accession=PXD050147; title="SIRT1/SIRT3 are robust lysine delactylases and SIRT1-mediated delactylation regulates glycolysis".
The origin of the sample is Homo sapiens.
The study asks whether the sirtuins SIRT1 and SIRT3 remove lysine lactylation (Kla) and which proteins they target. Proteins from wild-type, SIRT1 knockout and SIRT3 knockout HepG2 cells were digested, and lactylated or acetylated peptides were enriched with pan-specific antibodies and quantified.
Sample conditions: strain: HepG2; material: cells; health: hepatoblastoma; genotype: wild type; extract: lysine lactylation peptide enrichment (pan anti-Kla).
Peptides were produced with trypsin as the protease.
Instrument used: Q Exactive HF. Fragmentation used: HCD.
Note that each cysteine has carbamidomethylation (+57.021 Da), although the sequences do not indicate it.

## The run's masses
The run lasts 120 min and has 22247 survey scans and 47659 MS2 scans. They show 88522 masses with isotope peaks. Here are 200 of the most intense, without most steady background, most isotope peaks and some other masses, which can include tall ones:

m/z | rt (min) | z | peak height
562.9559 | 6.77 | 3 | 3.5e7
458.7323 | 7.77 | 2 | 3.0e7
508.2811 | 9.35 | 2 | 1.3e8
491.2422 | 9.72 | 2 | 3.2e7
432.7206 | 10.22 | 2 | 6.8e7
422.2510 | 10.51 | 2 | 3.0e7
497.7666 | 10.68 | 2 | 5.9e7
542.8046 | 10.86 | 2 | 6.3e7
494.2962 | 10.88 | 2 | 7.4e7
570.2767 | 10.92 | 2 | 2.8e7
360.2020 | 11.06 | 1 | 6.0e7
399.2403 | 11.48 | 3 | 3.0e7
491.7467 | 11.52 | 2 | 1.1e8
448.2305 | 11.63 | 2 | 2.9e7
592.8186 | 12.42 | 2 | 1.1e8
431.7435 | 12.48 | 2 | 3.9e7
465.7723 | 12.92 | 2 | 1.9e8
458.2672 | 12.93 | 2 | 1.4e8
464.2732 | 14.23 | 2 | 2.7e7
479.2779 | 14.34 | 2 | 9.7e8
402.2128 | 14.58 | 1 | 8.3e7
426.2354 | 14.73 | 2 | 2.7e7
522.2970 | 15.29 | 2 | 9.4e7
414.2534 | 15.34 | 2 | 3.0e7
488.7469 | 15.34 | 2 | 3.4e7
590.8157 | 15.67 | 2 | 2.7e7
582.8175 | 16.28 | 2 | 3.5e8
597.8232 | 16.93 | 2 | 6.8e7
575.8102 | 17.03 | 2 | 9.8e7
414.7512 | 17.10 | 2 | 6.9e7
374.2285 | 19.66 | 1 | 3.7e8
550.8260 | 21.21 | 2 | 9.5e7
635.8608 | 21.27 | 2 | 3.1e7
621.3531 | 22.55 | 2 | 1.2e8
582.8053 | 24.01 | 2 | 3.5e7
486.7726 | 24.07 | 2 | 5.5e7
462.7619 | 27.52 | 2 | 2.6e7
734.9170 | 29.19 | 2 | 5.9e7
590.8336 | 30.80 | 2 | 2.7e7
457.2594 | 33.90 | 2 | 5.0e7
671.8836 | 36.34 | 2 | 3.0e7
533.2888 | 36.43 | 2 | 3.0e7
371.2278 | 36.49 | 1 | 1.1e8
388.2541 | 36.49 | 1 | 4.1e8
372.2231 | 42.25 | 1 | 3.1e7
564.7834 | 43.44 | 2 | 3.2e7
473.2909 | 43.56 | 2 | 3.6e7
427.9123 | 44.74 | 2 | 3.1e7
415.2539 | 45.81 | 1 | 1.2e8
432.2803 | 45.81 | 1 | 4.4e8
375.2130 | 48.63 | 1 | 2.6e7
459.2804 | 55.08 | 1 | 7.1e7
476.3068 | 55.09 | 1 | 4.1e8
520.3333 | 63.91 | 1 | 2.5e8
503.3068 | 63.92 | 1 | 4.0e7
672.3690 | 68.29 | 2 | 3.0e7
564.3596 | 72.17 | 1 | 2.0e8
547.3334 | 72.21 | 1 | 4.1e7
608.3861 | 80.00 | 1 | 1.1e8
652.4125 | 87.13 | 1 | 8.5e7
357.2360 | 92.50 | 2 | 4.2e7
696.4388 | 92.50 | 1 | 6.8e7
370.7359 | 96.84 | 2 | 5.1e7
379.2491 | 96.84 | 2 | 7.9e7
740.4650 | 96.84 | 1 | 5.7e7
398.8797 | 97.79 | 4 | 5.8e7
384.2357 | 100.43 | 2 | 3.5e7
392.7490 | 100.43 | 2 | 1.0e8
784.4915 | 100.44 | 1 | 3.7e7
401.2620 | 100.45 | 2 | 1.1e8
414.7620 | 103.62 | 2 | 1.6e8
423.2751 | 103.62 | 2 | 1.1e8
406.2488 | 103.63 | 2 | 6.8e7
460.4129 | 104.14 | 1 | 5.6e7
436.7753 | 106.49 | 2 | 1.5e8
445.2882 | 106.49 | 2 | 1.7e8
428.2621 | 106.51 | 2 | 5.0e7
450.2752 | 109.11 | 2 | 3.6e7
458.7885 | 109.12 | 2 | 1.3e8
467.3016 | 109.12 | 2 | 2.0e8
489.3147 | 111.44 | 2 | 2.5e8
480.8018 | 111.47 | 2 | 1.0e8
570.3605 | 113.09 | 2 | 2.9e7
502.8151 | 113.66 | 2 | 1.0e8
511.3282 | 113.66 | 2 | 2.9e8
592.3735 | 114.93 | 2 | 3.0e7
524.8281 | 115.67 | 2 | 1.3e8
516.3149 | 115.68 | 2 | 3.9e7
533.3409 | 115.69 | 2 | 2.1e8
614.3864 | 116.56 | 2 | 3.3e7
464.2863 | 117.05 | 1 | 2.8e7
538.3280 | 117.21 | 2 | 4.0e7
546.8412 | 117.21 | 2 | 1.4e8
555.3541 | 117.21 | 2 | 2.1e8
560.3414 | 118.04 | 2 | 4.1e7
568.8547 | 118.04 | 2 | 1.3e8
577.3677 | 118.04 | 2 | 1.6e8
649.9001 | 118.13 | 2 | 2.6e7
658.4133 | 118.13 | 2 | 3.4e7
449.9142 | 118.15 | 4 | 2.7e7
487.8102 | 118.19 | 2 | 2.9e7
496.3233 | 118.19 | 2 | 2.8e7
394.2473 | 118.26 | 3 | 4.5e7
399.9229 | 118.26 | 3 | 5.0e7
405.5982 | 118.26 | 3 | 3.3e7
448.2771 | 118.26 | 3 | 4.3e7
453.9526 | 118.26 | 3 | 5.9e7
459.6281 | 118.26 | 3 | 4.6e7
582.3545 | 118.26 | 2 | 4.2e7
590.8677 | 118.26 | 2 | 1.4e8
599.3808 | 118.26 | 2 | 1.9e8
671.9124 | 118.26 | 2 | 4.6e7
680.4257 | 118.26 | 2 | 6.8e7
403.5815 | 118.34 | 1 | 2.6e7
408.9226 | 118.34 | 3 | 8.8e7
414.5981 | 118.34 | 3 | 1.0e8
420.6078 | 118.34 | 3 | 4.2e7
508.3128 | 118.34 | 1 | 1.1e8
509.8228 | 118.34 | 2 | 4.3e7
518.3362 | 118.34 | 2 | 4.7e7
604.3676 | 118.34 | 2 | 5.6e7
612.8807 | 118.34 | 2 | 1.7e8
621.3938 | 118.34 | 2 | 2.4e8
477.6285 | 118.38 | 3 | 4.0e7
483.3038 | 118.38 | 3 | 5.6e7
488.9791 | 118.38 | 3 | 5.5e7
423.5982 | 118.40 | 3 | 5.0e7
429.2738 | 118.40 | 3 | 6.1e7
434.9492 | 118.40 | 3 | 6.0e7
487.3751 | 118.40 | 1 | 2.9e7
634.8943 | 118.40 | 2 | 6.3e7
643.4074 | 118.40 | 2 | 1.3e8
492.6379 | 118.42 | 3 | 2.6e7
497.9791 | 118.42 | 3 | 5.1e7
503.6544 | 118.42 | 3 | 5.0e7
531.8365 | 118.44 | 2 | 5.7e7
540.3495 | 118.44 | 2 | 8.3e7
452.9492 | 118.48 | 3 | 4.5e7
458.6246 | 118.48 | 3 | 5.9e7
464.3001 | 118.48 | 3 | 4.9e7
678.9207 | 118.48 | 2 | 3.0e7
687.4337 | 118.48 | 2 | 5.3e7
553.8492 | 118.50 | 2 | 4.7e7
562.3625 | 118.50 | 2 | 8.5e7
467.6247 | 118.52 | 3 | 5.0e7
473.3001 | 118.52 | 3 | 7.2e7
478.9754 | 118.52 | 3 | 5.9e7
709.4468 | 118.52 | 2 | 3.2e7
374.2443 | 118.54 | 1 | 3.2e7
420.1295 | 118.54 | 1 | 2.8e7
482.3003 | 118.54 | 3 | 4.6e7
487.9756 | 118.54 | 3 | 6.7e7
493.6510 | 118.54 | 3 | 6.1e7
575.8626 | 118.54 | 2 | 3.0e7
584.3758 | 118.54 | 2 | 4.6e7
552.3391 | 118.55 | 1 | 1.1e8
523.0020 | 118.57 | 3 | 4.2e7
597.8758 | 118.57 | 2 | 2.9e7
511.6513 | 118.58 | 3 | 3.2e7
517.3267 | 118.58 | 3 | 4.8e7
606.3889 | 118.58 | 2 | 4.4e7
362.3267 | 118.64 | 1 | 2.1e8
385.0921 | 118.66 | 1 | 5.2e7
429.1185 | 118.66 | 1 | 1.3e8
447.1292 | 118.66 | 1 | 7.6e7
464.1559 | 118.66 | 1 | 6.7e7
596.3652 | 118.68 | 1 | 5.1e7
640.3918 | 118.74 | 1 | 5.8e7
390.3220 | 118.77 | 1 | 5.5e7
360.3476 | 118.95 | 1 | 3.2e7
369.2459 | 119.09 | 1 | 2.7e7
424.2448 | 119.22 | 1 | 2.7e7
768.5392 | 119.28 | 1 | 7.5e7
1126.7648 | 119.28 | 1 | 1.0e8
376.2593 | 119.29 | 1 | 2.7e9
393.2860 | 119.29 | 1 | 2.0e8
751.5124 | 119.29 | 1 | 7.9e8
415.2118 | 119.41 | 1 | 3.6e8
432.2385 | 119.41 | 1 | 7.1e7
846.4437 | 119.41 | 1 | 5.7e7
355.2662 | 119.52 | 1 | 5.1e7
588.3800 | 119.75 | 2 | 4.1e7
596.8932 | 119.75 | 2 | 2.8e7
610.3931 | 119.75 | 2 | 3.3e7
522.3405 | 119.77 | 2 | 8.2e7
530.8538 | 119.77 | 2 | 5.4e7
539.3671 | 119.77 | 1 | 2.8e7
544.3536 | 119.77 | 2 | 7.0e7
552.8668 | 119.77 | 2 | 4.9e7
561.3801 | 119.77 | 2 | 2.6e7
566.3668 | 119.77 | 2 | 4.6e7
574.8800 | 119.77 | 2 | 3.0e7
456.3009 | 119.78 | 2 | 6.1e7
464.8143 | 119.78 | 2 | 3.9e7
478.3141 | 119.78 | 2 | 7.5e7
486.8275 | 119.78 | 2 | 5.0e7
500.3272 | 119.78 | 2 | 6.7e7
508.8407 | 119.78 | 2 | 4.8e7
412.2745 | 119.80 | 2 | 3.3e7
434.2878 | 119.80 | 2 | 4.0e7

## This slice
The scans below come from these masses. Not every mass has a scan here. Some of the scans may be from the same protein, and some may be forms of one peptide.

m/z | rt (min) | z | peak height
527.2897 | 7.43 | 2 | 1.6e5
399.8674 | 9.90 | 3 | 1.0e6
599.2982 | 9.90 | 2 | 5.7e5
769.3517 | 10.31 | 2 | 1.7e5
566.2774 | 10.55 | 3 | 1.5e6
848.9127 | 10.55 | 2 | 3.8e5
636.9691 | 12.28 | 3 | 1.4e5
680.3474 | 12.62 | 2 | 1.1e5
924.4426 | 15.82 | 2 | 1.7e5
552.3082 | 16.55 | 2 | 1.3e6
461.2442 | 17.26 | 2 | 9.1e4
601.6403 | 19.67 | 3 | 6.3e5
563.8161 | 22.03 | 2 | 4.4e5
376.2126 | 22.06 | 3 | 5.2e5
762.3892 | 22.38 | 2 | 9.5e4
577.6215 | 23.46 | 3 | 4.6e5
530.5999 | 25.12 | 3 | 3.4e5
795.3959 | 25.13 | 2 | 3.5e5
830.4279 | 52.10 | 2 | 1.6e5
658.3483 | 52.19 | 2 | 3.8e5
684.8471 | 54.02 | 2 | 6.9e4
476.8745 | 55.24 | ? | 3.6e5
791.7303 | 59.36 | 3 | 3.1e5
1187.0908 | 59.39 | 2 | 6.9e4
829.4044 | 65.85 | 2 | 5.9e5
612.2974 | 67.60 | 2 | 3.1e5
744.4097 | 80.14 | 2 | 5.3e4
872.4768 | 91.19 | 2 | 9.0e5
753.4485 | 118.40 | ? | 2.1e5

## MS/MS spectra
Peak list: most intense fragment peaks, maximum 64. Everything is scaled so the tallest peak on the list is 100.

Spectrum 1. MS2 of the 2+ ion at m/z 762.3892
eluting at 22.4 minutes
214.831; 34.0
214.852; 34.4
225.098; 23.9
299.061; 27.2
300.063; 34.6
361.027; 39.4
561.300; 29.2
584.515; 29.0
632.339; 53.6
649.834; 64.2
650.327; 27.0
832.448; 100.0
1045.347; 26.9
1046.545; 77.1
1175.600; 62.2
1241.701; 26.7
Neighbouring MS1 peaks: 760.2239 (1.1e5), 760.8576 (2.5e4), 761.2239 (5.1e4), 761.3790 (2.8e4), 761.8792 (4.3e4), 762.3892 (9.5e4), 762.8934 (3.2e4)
Possible identities:
1. GKYEDVK[+72.0211]AGETVR - toss-up, 40%
2. another sequence or form - toss-up, 60%
Source protein: Nuclear receptor corepressor 1 (NCOR1, O75376), if the peptide is right
Fragment assignments:
- 561.300: y5
- 632.339: y6
- 832.448: y7
- 1046.545: y9
- 1175.600: y10

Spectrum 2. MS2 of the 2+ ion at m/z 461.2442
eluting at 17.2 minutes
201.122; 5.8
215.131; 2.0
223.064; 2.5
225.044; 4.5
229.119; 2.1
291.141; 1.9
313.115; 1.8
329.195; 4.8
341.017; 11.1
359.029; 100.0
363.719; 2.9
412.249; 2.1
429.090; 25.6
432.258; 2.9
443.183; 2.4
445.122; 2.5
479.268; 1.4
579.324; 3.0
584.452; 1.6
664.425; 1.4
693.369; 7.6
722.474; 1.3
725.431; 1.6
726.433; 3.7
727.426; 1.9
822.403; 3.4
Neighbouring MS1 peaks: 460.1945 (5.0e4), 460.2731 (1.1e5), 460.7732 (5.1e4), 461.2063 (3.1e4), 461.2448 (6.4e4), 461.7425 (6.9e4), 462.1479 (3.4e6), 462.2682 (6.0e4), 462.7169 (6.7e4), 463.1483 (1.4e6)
Possible identities:
1. VENFGK[+72.0211]R - toss-up, 40%
2. another sequence or form - toss-up, 60%
Source protein: Rab11 family-interacting protein 1 (RAB11FIP1, Q6WKZ4), if the peptide is right
Fragment assignments:
- 201.122: a2
- 229.119: b2
- 432.258: y3
- 579.324: y4
- 693.369: y5

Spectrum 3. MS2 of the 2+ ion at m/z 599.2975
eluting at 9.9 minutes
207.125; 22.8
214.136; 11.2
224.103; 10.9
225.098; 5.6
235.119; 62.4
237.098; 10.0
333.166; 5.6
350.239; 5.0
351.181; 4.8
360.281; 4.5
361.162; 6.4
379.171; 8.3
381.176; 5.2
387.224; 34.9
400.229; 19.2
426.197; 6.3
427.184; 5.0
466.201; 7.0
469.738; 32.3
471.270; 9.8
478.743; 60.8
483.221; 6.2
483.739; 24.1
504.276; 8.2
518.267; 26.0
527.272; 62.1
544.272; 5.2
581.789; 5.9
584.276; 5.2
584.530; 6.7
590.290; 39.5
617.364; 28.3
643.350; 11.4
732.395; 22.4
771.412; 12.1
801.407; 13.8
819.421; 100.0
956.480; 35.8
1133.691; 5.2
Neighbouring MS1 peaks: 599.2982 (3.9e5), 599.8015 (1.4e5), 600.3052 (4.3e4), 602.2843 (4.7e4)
Possible identities:
1. GSPHSDLK[+72.0211]ER - very likely, 90%
Source protein: Nuclear receptor corepressor 1 (NCOR1, O75376)
Fragment assignments:
- 207.125: internal-PH-CO
- 224.103: b3-H2O
- 225.098: internal-HS
- 235.119: internal-PH
- 351.181: a4
- 361.162: b4-H2O
- 379.171: b4
- 466.201: b5
- 469.738: y7-H2O++
- 478.743: y7++
- 504.276: y3
- 518.267: y8-H2O++
- 527.272: y8++
- 590.290: prec-H2O++
- 617.364: y4
- 732.395: y5
- 801.407: y6-H2O
- 819.421: y6
- 956.480: y7

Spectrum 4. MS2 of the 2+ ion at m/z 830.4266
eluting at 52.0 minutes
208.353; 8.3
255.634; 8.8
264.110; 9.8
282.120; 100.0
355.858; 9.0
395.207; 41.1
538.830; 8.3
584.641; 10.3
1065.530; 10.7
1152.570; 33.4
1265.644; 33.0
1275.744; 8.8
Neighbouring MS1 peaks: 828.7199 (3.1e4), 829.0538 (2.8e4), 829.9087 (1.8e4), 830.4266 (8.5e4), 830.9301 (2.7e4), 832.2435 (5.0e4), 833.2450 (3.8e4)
Possible identities:
1. SGHILSYDNIK[+72.0211]NAR - long shot, 35%
2. another sequence or form - likely, 65%
Source protein: Nuclear receptor corepressor 1 (NCOR1, O75376), if the peptide is right
Fragment assignments:
- 264.110: b3-H2O
- 282.120: b3
- 395.207: b4
- 1065.530: y8
- 1152.570: y9
- 1265.644: y10

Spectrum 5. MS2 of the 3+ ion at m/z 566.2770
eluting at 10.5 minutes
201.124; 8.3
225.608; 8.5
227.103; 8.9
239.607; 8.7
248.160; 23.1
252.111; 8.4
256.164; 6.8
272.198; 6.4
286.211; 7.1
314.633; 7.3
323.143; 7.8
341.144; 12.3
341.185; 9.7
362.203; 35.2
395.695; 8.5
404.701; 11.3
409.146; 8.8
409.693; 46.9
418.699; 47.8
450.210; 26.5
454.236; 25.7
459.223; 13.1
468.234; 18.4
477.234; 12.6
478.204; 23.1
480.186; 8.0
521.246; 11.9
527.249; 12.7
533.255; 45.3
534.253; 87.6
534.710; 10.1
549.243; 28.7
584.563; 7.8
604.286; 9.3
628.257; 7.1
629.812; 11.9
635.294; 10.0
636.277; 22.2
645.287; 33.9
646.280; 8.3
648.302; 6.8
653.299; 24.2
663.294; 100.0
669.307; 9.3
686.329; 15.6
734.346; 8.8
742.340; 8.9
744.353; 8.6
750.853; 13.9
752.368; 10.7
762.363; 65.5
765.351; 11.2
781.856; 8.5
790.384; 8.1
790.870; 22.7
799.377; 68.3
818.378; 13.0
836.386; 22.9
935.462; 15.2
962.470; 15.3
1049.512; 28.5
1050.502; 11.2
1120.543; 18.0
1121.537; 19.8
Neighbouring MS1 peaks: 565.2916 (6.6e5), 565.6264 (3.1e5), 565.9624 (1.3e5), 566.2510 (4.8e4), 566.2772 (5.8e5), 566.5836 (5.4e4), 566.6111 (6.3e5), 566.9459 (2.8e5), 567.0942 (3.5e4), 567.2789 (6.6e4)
Possible identities:
1. VPENHASK[+72.0211]VEGDNTK - very likely, 90%
Source protein: Nuclear receptor corepressor 1 (NCOR1, O75376)
Fragment assignments:
- 227.103: internal-PE
- 248.160: y2
- 252.111: internal-NH
- 323.143: y6-H2O++
- 341.144: internal-PEN
- 362.203: y3
- 459.223: y4-H2O
- 468.234: b8++
- 477.234: y4
- 478.204: internal-PENH
- 533.255: y14+++
- 534.253: y5
- 549.243: internal-PENHA
- 636.277: internal-PENHAS
- 645.287: y6-H2O
- 648.302: b6
- 663.294: y6
- 686.329: y12++
- 742.340: y13-NH3++
- 744.353: y7-H2O
- 750.853: y13++
- 762.363: y7
- 790.870: y14-NH3++
- 799.377: y14++
- 935.462: b8
- 962.470: y8
- 1049.512: y9
- 1120.543: y10
- 1121.537: y10 isotope

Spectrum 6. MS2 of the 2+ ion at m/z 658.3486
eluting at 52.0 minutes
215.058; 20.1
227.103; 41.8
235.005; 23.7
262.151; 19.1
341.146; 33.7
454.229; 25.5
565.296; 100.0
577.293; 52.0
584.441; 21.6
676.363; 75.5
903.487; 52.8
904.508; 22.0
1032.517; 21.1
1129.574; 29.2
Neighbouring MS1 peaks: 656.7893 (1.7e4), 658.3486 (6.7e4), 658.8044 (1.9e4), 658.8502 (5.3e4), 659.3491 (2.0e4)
Possible identities:
1. VSPENLVDK[+72.0211]SR - very likely, 90%
Source protein: Nuclear receptor corepressor 1 (NCOR1, O75376)
Fragment assignments:
- 227.103: internal-PE
- 262.151: y2
- 341.146: internal-PEN
- 454.229: internal-PENL
- 565.296: y9++
- 577.293: y4
- 676.363: y5
- 903.487: y7
- 1129.574: y9

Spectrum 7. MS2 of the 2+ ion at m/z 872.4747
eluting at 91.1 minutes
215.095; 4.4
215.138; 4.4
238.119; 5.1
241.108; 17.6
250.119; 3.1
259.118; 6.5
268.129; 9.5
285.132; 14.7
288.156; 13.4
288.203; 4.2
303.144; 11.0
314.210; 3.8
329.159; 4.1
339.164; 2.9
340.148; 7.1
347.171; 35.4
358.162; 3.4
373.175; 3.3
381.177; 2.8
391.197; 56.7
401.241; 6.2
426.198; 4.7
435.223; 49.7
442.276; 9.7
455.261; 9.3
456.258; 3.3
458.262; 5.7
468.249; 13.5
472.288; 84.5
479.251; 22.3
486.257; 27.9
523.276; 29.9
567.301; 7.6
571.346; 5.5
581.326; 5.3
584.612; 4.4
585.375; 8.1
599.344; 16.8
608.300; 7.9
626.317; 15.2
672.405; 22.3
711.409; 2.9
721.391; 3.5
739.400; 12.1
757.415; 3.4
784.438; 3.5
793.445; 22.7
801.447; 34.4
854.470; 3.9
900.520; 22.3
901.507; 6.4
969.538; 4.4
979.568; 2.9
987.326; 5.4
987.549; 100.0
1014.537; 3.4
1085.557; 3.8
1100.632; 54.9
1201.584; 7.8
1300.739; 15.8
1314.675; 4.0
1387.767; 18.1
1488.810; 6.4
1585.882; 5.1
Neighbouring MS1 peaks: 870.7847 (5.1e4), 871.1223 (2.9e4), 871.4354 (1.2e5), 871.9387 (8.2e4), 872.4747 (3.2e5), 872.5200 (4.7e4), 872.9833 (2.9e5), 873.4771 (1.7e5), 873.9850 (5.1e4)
Possible identities:
1. GTPTSK[+72.0211]ISVESIPSLR - very likely, 90%
Source protein: Nuclear receptor corepressor 1 (NCOR1, O75376)
Fragment assignments:
- 238.119: b3-H2O
- 288.156: internal-SK[+72.0211]
- 288.203: y2
- 314.210: internal-K[+72.0211]I
- 339.164: b4-H2O
- 401.241: internal-SK[+72.0211]I
- 426.198: b5-H2O
- 455.261: y4-NH3
- 472.288: y4
- 486.257: internal-PTSK[+72.0211]
- 585.375: y5
- 599.344: internal-PTSK[+72.0211]I
- 626.317: b6-H2O
- 672.405: y6
- 739.400: b7-H2O
- 757.415: b7
- 784.438: y14-H2O++
- 793.445: y14++
- 801.447: y7
- 900.520: y8
- 969.538: y9-H2O
- 987.549: y9
- 1100.632: y10
- 1300.739: y11
- 1585.882: y14

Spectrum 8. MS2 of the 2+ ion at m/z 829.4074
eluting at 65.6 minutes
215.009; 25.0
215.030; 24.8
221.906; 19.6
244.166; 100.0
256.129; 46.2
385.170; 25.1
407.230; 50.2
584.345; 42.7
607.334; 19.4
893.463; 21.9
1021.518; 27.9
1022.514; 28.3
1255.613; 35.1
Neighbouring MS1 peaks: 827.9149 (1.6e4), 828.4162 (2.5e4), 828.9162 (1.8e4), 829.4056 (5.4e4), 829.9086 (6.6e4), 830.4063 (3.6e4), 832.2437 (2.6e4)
Possible identities:
1. ATTESFEDGLK[+72.0211]YPK - toss-up, 40%
2. another sequence or form - toss-up, 60%
Source protein: Nuclear receptor corepressor 1 (NCOR1, O75376), if the peptide is right
Fragment assignments:
- 244.166: y2
- 256.129: b3-H2O
- 385.170: b4-H2O
- 407.230: y3
- 607.334: y4
- 1021.518: y8
- 1022.514: y8 isotope
- 1255.613: y10

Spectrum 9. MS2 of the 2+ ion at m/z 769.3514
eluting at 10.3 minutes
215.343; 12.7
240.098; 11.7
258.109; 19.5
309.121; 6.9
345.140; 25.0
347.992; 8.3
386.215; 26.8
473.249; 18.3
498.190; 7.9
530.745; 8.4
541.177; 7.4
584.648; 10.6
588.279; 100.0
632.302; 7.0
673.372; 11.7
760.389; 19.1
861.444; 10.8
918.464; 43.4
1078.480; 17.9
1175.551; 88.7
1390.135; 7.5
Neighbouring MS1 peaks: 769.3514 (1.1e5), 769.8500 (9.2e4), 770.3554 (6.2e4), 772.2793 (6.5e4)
Possible identities:
1. SSTSPCGTSK[+72.0211]SPNR - very likely, 90%
Source protein: Nuclear receptor corepressor 1 (NCOR1, O75376)
Fragment assignments:
- 258.109: b3-H2O
- 345.140: b4-H2O
- 386.215: y3
- 473.249: y4
- 530.745: y9-H2O++
- 588.279: y10++
- 760.389: y6
- 861.444: y7
- 918.464: y8
- 1175.551: y10

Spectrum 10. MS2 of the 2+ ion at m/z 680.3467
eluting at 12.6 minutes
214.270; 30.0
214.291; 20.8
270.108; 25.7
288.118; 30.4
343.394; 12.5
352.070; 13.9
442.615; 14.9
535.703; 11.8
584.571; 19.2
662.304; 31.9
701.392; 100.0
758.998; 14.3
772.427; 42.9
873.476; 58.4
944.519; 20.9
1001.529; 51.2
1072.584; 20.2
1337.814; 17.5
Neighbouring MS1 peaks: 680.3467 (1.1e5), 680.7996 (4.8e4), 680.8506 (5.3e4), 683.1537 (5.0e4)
Possible identities:
1. ASEAGATAPK[+72.0211]ASAR - toss-up, 40%
2. another sequence or form - toss-up, 60%
Source protein: Cyclic GMP-AMP synthase (CGAS, Q8N884), if the peptide is right
Fragment assignments:
- 270.108: b3-H2O
- 288.118: b3
- 701.392: y6
- 772.427: y7
- 873.476: y8
- 944.519: y9
- 1001.529: y10

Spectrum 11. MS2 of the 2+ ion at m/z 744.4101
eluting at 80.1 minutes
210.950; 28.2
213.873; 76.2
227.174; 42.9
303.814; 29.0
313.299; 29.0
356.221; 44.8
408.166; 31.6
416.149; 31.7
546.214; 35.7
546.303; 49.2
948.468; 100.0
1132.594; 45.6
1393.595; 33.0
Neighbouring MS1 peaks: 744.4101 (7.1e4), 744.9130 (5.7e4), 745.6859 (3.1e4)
Possible identities:
1. LLEAISSLDGK[+72.0211]NR - long shot, 35%
2. another sequence or form - likely, 65%
Source protein: U3 small nucleolar RNA-associated protein 14 homolog A (UTP14A, Q9BVJ6), if the peptide is right
Fragment assignments:
- 227.174: b2
- 356.221: b3
- 546.303: y4
- 948.468: y8
- 1132.594: y10

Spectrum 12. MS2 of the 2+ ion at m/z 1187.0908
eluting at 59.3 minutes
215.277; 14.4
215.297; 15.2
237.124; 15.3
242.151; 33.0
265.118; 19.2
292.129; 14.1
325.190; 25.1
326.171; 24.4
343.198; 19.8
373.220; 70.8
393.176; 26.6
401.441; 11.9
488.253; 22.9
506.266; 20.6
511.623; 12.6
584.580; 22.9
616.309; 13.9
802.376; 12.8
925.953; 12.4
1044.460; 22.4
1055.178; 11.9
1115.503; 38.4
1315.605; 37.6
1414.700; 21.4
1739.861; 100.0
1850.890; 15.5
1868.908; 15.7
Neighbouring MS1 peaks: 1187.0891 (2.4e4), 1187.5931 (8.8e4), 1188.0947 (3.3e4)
Possible identities:
1. LQTYQPEVVK[+72.0211]ANQAENDPTR - very likely, 90%
Source protein: Nuclear receptor corepressor 1 (NCOR1, O75376)
Fragment assignments:
- 237.124: internal-TY-CO
- 242.151: b2
- 265.118: internal-TY
- 292.129: internal-YQ
- 325.190: b3-H2O
- 326.171: b3-NH3
- 343.198: b3
- 373.220: y3
- 393.176: internal-QTY
- 488.253: y4
- 506.266: b4
- 616.309: b5-H2O
- 802.376: y7
- 925.953: y16-NH3++
- 1044.460: y9
- 1115.503: y10
- 1315.605: y11
- 1414.700: y12
- 1739.861: y15
- 1850.890: y16-NH3
- 1868.908: b16-NH3

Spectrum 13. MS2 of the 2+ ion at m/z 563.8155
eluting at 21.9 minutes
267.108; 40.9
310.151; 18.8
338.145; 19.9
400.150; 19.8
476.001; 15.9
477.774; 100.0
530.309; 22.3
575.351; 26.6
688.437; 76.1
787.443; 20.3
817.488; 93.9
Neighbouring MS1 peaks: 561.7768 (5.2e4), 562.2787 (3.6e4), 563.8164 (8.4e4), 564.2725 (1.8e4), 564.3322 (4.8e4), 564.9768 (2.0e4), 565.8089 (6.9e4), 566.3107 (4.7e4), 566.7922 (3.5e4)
Possible identities:
1. TAHEISLK[+72.0211]R - very likely, 85%
2. another sequence or form - long shot, 15%
Source protein: Nuclear receptor corepressor 1 (NCOR1, O75376)
Fragment assignments:
- 267.108: internal-HE
- 310.151: b3
- 338.145: internal-AHE
- 477.774: y7++
- 575.351: y4
- 688.437: y5
- 817.488: y6

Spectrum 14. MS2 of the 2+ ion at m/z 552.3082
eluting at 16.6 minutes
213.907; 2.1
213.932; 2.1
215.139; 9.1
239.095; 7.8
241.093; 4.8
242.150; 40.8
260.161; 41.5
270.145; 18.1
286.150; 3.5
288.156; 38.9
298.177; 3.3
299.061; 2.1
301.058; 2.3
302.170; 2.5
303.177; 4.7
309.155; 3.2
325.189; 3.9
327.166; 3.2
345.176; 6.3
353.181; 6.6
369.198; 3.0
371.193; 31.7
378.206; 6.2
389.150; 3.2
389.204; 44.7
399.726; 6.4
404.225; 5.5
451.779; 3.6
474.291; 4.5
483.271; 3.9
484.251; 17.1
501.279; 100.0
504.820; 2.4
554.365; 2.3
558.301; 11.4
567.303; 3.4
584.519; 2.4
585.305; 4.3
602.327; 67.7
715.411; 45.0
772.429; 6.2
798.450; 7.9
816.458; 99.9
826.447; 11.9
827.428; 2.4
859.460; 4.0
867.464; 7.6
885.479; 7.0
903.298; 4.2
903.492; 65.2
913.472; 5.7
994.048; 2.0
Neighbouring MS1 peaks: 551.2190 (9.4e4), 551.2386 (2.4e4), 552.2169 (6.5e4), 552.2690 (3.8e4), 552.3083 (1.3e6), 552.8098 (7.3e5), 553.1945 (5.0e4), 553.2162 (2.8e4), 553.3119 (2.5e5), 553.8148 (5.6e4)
Possible identities:
1. K[+72.0211]STLTPTQR - very likely, 90%
Source protein: Nuclear receptor corepressor 1 (NCOR1, O75376)
Fragment assignments:
- 215.139: internal-TL
- 260.161: a2
- 270.145: b2-H2O
- 286.150: y2-NH3
- 288.156: b2
- 302.170: b5++
- 303.177: y2
- 309.155: internal-PTQ-H2O
- 327.166: internal-PTQ
- 371.193: b3-H2O
- 389.204: b3
- 399.726: y7-H2O++
- 404.225: y3
- 483.271: y4-H2O
- 484.251: y4-NH3
- 501.279: y4
- 585.305: y5-NH3
- 602.327: y5
- 715.411: y6
- 798.450: y7-H2O
- 816.458: y7
- 885.479: y8-H2O
- 903.492: y8

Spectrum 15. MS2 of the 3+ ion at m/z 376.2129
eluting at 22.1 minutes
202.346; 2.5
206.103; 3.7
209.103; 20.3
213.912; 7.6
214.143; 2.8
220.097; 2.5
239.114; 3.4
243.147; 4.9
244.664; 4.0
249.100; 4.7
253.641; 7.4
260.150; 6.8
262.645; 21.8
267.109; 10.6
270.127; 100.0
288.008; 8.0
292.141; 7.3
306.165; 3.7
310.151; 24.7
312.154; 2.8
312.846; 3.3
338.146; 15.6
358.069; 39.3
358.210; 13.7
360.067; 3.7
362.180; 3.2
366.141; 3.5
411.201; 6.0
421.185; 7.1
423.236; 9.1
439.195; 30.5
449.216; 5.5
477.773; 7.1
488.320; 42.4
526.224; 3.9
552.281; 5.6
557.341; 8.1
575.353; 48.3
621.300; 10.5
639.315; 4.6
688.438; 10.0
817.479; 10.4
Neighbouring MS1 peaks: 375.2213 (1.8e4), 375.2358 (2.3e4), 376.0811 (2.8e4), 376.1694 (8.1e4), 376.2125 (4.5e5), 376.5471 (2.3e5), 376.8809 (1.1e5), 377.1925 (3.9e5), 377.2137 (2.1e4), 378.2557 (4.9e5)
Same neutral mass as scan 13, at another charge and at about the same time. Shared peaks include that scan's b3, y4, y5, y6 and y7++.
Possible identities:
1. TAHEISLK[+72.0211]R - very likely, 90%
Source protein: Nuclear receptor corepressor 1 (NCOR1, O75376)
Fragment assignments:
- 209.103: internal-AH
- 239.114: internal-HE-CO
- 244.664: y3++
- 249.100: internal-HE-H2O
- 267.109: internal-HE
- 292.141: b3-H2O
- 310.151: b3
- 338.146: internal-AHE
- 358.210: y2-NH3
- 411.201: a4
- 421.185: b4-H2O
- 439.195: b4
- 477.773: y7++
- 488.320: y3
- 552.281: b5
- 557.341: y4-H2O
- 575.353: y4
- 621.300: b6-H2O
- 639.315: b6
- 688.438: y5
- 817.479: y6

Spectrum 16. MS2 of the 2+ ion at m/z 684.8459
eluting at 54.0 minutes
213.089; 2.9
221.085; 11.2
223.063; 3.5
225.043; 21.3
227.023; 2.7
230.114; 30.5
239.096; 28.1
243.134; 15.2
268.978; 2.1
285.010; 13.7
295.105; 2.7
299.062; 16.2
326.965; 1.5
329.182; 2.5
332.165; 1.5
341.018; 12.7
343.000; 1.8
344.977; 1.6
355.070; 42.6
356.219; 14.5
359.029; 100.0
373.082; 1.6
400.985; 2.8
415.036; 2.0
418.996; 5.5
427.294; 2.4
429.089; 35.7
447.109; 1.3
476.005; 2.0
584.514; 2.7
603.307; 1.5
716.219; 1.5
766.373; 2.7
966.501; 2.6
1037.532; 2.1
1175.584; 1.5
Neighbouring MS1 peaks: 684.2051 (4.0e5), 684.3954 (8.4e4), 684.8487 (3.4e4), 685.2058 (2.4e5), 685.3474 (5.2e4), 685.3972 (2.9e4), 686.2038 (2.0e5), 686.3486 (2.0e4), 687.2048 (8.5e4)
Possible identities:
1. AIM[+15.9949]AK[+72.0211]YDLEAR - toss-up, 40%
2. another sequence or form - toss-up, 60%
Source protein: U3 small nucleolar RNA-associated protein 14 homolog A (UTP14A, Q9BVJ6) (or a close relative), if the peptide is right
Fragment assignments:
- 332.165: b3
- 603.307: b5
- 766.373: b6
- 966.501: y7
- 1037.532: y8

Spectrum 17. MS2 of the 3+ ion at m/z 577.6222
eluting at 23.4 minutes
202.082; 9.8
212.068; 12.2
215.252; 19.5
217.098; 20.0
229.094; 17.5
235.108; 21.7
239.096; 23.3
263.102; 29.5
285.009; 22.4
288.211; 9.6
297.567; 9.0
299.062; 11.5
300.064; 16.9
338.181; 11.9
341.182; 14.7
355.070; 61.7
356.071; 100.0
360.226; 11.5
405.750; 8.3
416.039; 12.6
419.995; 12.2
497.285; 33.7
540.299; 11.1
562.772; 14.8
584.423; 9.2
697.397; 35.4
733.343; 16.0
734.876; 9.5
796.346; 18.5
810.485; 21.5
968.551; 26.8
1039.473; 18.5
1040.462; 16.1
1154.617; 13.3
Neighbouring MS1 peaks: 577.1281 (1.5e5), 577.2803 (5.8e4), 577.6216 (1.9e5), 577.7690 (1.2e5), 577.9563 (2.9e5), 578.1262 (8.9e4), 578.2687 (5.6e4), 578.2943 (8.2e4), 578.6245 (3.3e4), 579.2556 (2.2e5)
Possible identities:
1. FDNNSGQSAIK[+72.0211]HNVK - toss-up, 40%
2. another sequence or form - toss-up, 60%
Source protein: Nuclear receptor corepressor 1 (NCOR1, O75376), if the peptide is right
Fragment assignments:
- 235.108: a2
- 263.102: b2
- 360.226: y3
- 405.750: y6++
- 497.285: y4
- 540.299: y9-NH3++
- 697.397: y5
- 734.876: y13++
- 810.485: y6
- 968.551: y8

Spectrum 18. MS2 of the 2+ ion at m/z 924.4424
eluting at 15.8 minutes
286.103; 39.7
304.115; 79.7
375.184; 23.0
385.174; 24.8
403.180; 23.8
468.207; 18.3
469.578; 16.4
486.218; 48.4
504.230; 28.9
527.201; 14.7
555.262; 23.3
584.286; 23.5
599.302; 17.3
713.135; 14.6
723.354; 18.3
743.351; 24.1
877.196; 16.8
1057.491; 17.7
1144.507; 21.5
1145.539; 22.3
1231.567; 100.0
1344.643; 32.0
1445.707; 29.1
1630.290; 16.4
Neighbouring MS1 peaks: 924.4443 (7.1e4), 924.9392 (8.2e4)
Possible identities:
1. TSDVTISSNK[+72.0211]STNHER - toss-up, 40%
2. another sequence or form - toss-up, 60%
Source protein: Nuclear receptor corepressor 1 (NCOR1, O75376), if the peptide is right
Fragment assignments:
- 286.103: b3-H2O
- 304.115: b3
- 385.174: b4-H2O
- 403.180: b4
- 486.218: b5-H2O
- 504.230: b5
- 555.262: y4
- 599.302: b6-H2O
- 723.354: y12++
- 743.351: y6
- 1057.491: y8
- 1231.567: y10
- 1344.643: y11
- 1445.707: y12

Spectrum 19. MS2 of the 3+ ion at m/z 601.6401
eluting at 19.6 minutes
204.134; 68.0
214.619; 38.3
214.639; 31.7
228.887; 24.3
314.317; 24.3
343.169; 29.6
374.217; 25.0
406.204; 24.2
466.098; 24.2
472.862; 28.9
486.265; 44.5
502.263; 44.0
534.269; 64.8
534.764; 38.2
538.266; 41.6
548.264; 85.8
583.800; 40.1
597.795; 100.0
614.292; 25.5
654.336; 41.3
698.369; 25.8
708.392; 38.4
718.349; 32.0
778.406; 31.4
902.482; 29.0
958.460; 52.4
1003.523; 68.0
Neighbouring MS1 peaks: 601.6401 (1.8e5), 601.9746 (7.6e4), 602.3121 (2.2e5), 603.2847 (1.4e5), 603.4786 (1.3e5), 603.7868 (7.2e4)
Possible identities:
1. GREEAASK[+72.0211]GHVIYEGK - very likely, 90%
Source protein: Nuclear receptor corepressor 1 (NCOR1, O75376)
Fragment assignments:
- 204.134: y2
- 343.169: b3
- 548.264: b10++
- 597.795: b11++
- 614.292: b6
- 654.336: b12++
- 708.392: y6
- 902.482: y8
- 958.460: b9

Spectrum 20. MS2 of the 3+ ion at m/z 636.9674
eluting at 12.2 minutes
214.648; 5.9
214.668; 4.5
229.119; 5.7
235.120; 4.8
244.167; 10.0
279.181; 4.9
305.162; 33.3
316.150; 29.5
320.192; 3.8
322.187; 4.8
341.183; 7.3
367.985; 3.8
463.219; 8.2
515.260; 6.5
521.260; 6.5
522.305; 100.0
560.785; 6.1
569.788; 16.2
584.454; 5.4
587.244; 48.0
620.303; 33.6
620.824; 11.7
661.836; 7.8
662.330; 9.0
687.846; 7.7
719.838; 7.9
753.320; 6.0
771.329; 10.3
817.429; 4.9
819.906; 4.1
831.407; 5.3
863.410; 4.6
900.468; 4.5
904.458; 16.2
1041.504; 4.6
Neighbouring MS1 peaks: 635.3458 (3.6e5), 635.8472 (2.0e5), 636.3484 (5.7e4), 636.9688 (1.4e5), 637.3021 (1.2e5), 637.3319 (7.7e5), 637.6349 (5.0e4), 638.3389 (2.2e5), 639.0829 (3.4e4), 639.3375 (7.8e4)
Possible identities:
1. REEGDPSPHSGGVCK[+72.0211]PK - long shot, 35%
2. another sequence or form - likely, 65%
Source protein: Nuclear receptor corepressor 1 (NCOR1, O75376), if the peptide is right
Fragment assignments:
- 244.167: y2
- 521.260: y9++
- 560.785: y10-H2O++
- 569.788: y10++
- 587.244: b5
- 661.836: y12++
- 753.320: b7-H2O
- 771.329: b7
- 817.429: y7
- 904.458: y8

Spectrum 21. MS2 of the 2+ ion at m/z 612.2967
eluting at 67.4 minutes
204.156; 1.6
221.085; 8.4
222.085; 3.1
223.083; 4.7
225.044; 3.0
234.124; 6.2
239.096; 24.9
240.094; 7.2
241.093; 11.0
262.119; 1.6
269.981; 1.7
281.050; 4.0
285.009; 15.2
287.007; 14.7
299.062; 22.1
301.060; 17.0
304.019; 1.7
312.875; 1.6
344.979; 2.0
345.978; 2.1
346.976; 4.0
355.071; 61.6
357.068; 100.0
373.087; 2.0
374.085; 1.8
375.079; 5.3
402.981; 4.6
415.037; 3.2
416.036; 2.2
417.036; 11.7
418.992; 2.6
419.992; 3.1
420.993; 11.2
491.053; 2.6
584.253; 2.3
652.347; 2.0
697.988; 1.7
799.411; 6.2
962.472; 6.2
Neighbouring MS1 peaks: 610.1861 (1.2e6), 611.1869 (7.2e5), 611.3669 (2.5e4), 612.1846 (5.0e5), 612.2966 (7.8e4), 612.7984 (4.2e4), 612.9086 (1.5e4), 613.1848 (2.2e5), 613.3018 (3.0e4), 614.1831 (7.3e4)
Possible identities:
1. NFYFNYK[+72.0211]R - toss-up, 40%
2. another sequence or form - toss-up, 60%
Source protein: Nuclear receptor corepressor 1 (NCOR1, O75376), if the peptide is right
Fragment assignments:
- 234.124: a2
- 262.119: b2
- 652.347: y4
- 799.411: y5
- 962.472: y6

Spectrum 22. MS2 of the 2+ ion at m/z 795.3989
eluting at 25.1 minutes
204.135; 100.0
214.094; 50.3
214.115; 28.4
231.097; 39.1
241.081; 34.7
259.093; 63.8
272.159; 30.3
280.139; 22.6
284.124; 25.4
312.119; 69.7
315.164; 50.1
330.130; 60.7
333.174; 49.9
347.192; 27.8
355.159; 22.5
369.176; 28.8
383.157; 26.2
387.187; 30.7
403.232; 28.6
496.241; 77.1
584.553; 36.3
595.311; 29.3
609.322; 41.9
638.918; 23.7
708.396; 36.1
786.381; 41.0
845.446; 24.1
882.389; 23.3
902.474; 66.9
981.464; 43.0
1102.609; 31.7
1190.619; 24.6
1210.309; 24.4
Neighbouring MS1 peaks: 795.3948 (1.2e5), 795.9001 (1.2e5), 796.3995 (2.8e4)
Against scan 19, the neutral mass is about 213.12 Da lighter. Recurring here: that scan's y2, y6 and y8.
Possible identities:
1. EEAASK[+72.0211]GHVIYEGK - very likely, 90%
Source protein: Nuclear receptor corepressor 1 (NCOR1, O75376)
Fragment assignments:
- 204.135: y2
- 231.097: a2
- 241.081: b2-H2O
- 259.093: b2
- 312.119: b3-H2O
- 315.164: y3-H2O
- 330.130: b3
- 333.174: y3
- 383.157: b4-H2O
- 496.241: y4
- 595.311: y10++
- 609.322: y5
- 708.396: y6
- 786.381: prec-H2O++
- 845.446: y7
- 882.389: b8
- 902.474: y8
- 981.464: b9
- 1102.609: y9

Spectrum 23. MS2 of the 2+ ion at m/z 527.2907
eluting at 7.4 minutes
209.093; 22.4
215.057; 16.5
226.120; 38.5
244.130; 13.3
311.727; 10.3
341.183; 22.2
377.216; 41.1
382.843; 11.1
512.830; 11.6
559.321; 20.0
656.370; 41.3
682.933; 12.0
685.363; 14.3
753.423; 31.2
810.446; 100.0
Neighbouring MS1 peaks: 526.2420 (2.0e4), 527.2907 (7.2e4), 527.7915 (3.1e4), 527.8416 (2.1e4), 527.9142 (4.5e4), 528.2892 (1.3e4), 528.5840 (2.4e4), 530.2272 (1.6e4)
Possible identities:
1. DKGPPPK[+72.0211]SR - very likely, 85%
2. another sequence or form - long shot, 15%
Source protein: Nuclear receptor corepressor 1 (NCOR1, O75376)
Fragment assignments:
- 226.120: b2-H2O
- 244.130: b2
- 377.216: y6++
- 559.321: y4
- 656.370: y5
- 753.423: y6
- 810.446: y7

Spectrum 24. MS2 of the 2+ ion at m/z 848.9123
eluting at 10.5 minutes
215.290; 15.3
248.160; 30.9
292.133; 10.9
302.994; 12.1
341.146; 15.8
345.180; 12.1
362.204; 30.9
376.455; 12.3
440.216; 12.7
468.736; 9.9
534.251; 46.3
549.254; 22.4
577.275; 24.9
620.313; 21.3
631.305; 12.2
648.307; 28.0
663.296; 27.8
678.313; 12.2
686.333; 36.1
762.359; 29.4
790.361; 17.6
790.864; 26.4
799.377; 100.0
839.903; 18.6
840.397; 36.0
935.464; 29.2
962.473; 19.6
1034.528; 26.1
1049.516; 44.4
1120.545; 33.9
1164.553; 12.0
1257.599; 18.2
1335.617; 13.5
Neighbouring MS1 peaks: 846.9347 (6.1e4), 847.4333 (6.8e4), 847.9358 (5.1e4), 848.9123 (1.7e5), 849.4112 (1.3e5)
Same neutral mass as scan 5, in a different charge state and at about the same time. The peaks in common include scan 5's y5, y6, y7, y8, y9, y10, y12++ and y14++.
Possible identities:
1. VPENHASK[+72.0211]VEGDNTK - very likely, 90%
Source protein: Nuclear receptor corepressor 1 (NCOR1, O75376)
Fragment assignments:
- 248.160: y2
- 341.146: internal-PEN
- 345.180: y3-NH3
- 362.204: y3
- 440.216: b4
- 534.251: y5
- 577.275: b5
- 620.313: y11-H2O++
- 648.307: b6
- 663.296: y6
- 686.333: y12++
- 762.359: y7
- 790.361: y14-H2O++
- 790.864: y14-NH3++
- 799.377: y14++
- 839.903: prec-H2O++
- 840.397: prec-NH3++
- 935.464: b8
- 962.473: y8
- 1034.528: b9
- 1049.516: y9
- 1120.545: y10
- 1257.599: y11
- 1335.617: b12

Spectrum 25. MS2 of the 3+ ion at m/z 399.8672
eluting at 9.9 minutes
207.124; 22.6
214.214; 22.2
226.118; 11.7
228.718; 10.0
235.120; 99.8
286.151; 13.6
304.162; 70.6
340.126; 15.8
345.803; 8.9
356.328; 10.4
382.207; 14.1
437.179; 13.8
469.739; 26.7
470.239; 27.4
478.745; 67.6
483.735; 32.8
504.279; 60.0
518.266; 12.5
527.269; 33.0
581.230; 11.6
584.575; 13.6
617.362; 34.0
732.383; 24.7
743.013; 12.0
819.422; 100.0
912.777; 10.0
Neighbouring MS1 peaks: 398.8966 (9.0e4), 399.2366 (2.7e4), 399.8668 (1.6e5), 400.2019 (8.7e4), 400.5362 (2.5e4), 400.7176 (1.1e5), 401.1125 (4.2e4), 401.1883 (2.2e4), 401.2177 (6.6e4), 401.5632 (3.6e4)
Same neutral mass as scan 3, in a different charge state and at about the same time. Recurring here: that scan's y3, y4, y5, y6, y7++ and y8++.
Possible identities:
1. GSPHSDLK[+72.0211]ER - very likely, 90%
Source protein: Nuclear receptor corepressor 1 (NCOR1, O75376)
Fragment assignments:
- 207.124: internal-PH-CO
- 235.120: internal-PH
- 286.151: y2-H2O
- 304.162: y2
- 340.126: internal-HSD
- 437.179: internal-PHSD
- 469.739: y7-H2O++
- 470.239: y7-H2O++ isotope
- 478.745: y7++
- 504.279: y3
- 518.266: y8-H2O++
- 527.269: y8++
- 581.230: b6
- 617.362: y4
- 732.383: y5
- 819.422: y6

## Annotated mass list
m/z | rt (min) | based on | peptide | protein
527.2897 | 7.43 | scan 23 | DKGPPPK[+72.0211]SR | NCOR1
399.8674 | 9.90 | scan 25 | GSPHSDLK[+72.0211]ER | NCOR1
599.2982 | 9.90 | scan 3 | GSPHSDLK[+72.0211]ER | NCOR1
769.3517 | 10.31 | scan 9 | SSTSPCGTSK[+72.0211]SPNR | NCOR1
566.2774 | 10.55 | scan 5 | VPENHASK[+72.0211]VEGDNTK | NCOR1
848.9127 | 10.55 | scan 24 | VPENHASK[+72.0211]VEGDNTK | NCOR1
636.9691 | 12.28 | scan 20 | REEGDPSPHSGGVCK[+72.0211]PK (only a guess) | NCOR1, if the peptide is right
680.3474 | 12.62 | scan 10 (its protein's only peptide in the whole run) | ASEAGATAPK[+72.0211]ASAR (only a guess) | CGAS, if the peptide is right (rests on one peptide)
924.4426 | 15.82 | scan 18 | TSDVTISSNK[+72.0211]STNHER (only a guess) | NCOR1, if the peptide is right
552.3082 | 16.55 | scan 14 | K[+72.0211]STLTPTQR | NCOR1
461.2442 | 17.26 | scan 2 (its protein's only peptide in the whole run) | VENFGK[+72.0211]R (only a guess) | RAB11FIP1, if the peptide is right (rests on one peptide)
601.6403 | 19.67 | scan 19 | GREEAASK[+72.0211]GHVIYEGK | NCOR1
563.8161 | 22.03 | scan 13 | TAHEISLK[+72.0211]R | NCOR1
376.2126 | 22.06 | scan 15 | TAHEISLK[+72.0211]R | NCOR1
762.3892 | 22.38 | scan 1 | GKYEDVK[+72.0211]AGETVR (only a guess) | NCOR1, if the peptide is right
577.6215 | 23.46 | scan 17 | FDNNSGQSAIK[+72.0211]HNVK (only a guess) | NCOR1, if the peptide is right
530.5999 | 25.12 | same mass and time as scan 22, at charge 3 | EEAASK[+72.0211]GHVIYEGK | NCOR1
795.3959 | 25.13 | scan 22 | EEAASK[+72.0211]GHVIYEGK | NCOR1
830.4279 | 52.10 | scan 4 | SGHILSYDNIK[+72.0211]NAR (only a guess) | NCOR1, if the peptide is right
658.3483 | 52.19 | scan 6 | VSPENLVDK[+72.0211]SR | NCOR1
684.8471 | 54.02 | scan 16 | AIM[+15.9949]AK[+72.0211]YDLEAR (only a guess) | UTP14A (or a close relative), if the peptide is right
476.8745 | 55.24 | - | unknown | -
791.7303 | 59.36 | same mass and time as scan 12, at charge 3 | LQTYQPEVVK[+72.0211]ANQAENDPTR | NCOR1
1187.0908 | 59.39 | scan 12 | LQTYQPEVVK[+72.0211]ANQAENDPTR | NCOR1
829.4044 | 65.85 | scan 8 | ATTESFEDGLK[+72.0211]YPK (only a guess) | NCOR1, if the peptide is right
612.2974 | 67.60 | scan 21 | NFYFNYK[+72.0211]R (only a guess) | NCOR1, if the peptide is right
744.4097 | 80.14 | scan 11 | LLEAISSLDGK[+72.0211]NR (only a guess) | UTP14A, if the peptide is right
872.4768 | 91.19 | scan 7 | GTPTSK[+72.0211]ISVESIPSLR | NCOR1
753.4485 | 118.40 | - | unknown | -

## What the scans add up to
- Scans 3, 5, 6, 7, 9, 12, 13, 14, 15, 19, 22, 23, 24 and 25: 11 peptides of Nuclear receptor corepressor 1 (NCOR1, O75376). These scans cover residues 828-842, 989-1002, 1147-1162, 1200-1215, 1237-1245, 1280-1289, 1518-1526, 1906-1914, 1989-2008 and 2119-2129 of its 2440 residues. Scans 1, 4, 8, 17, 18, 20 and 21 may belong here too.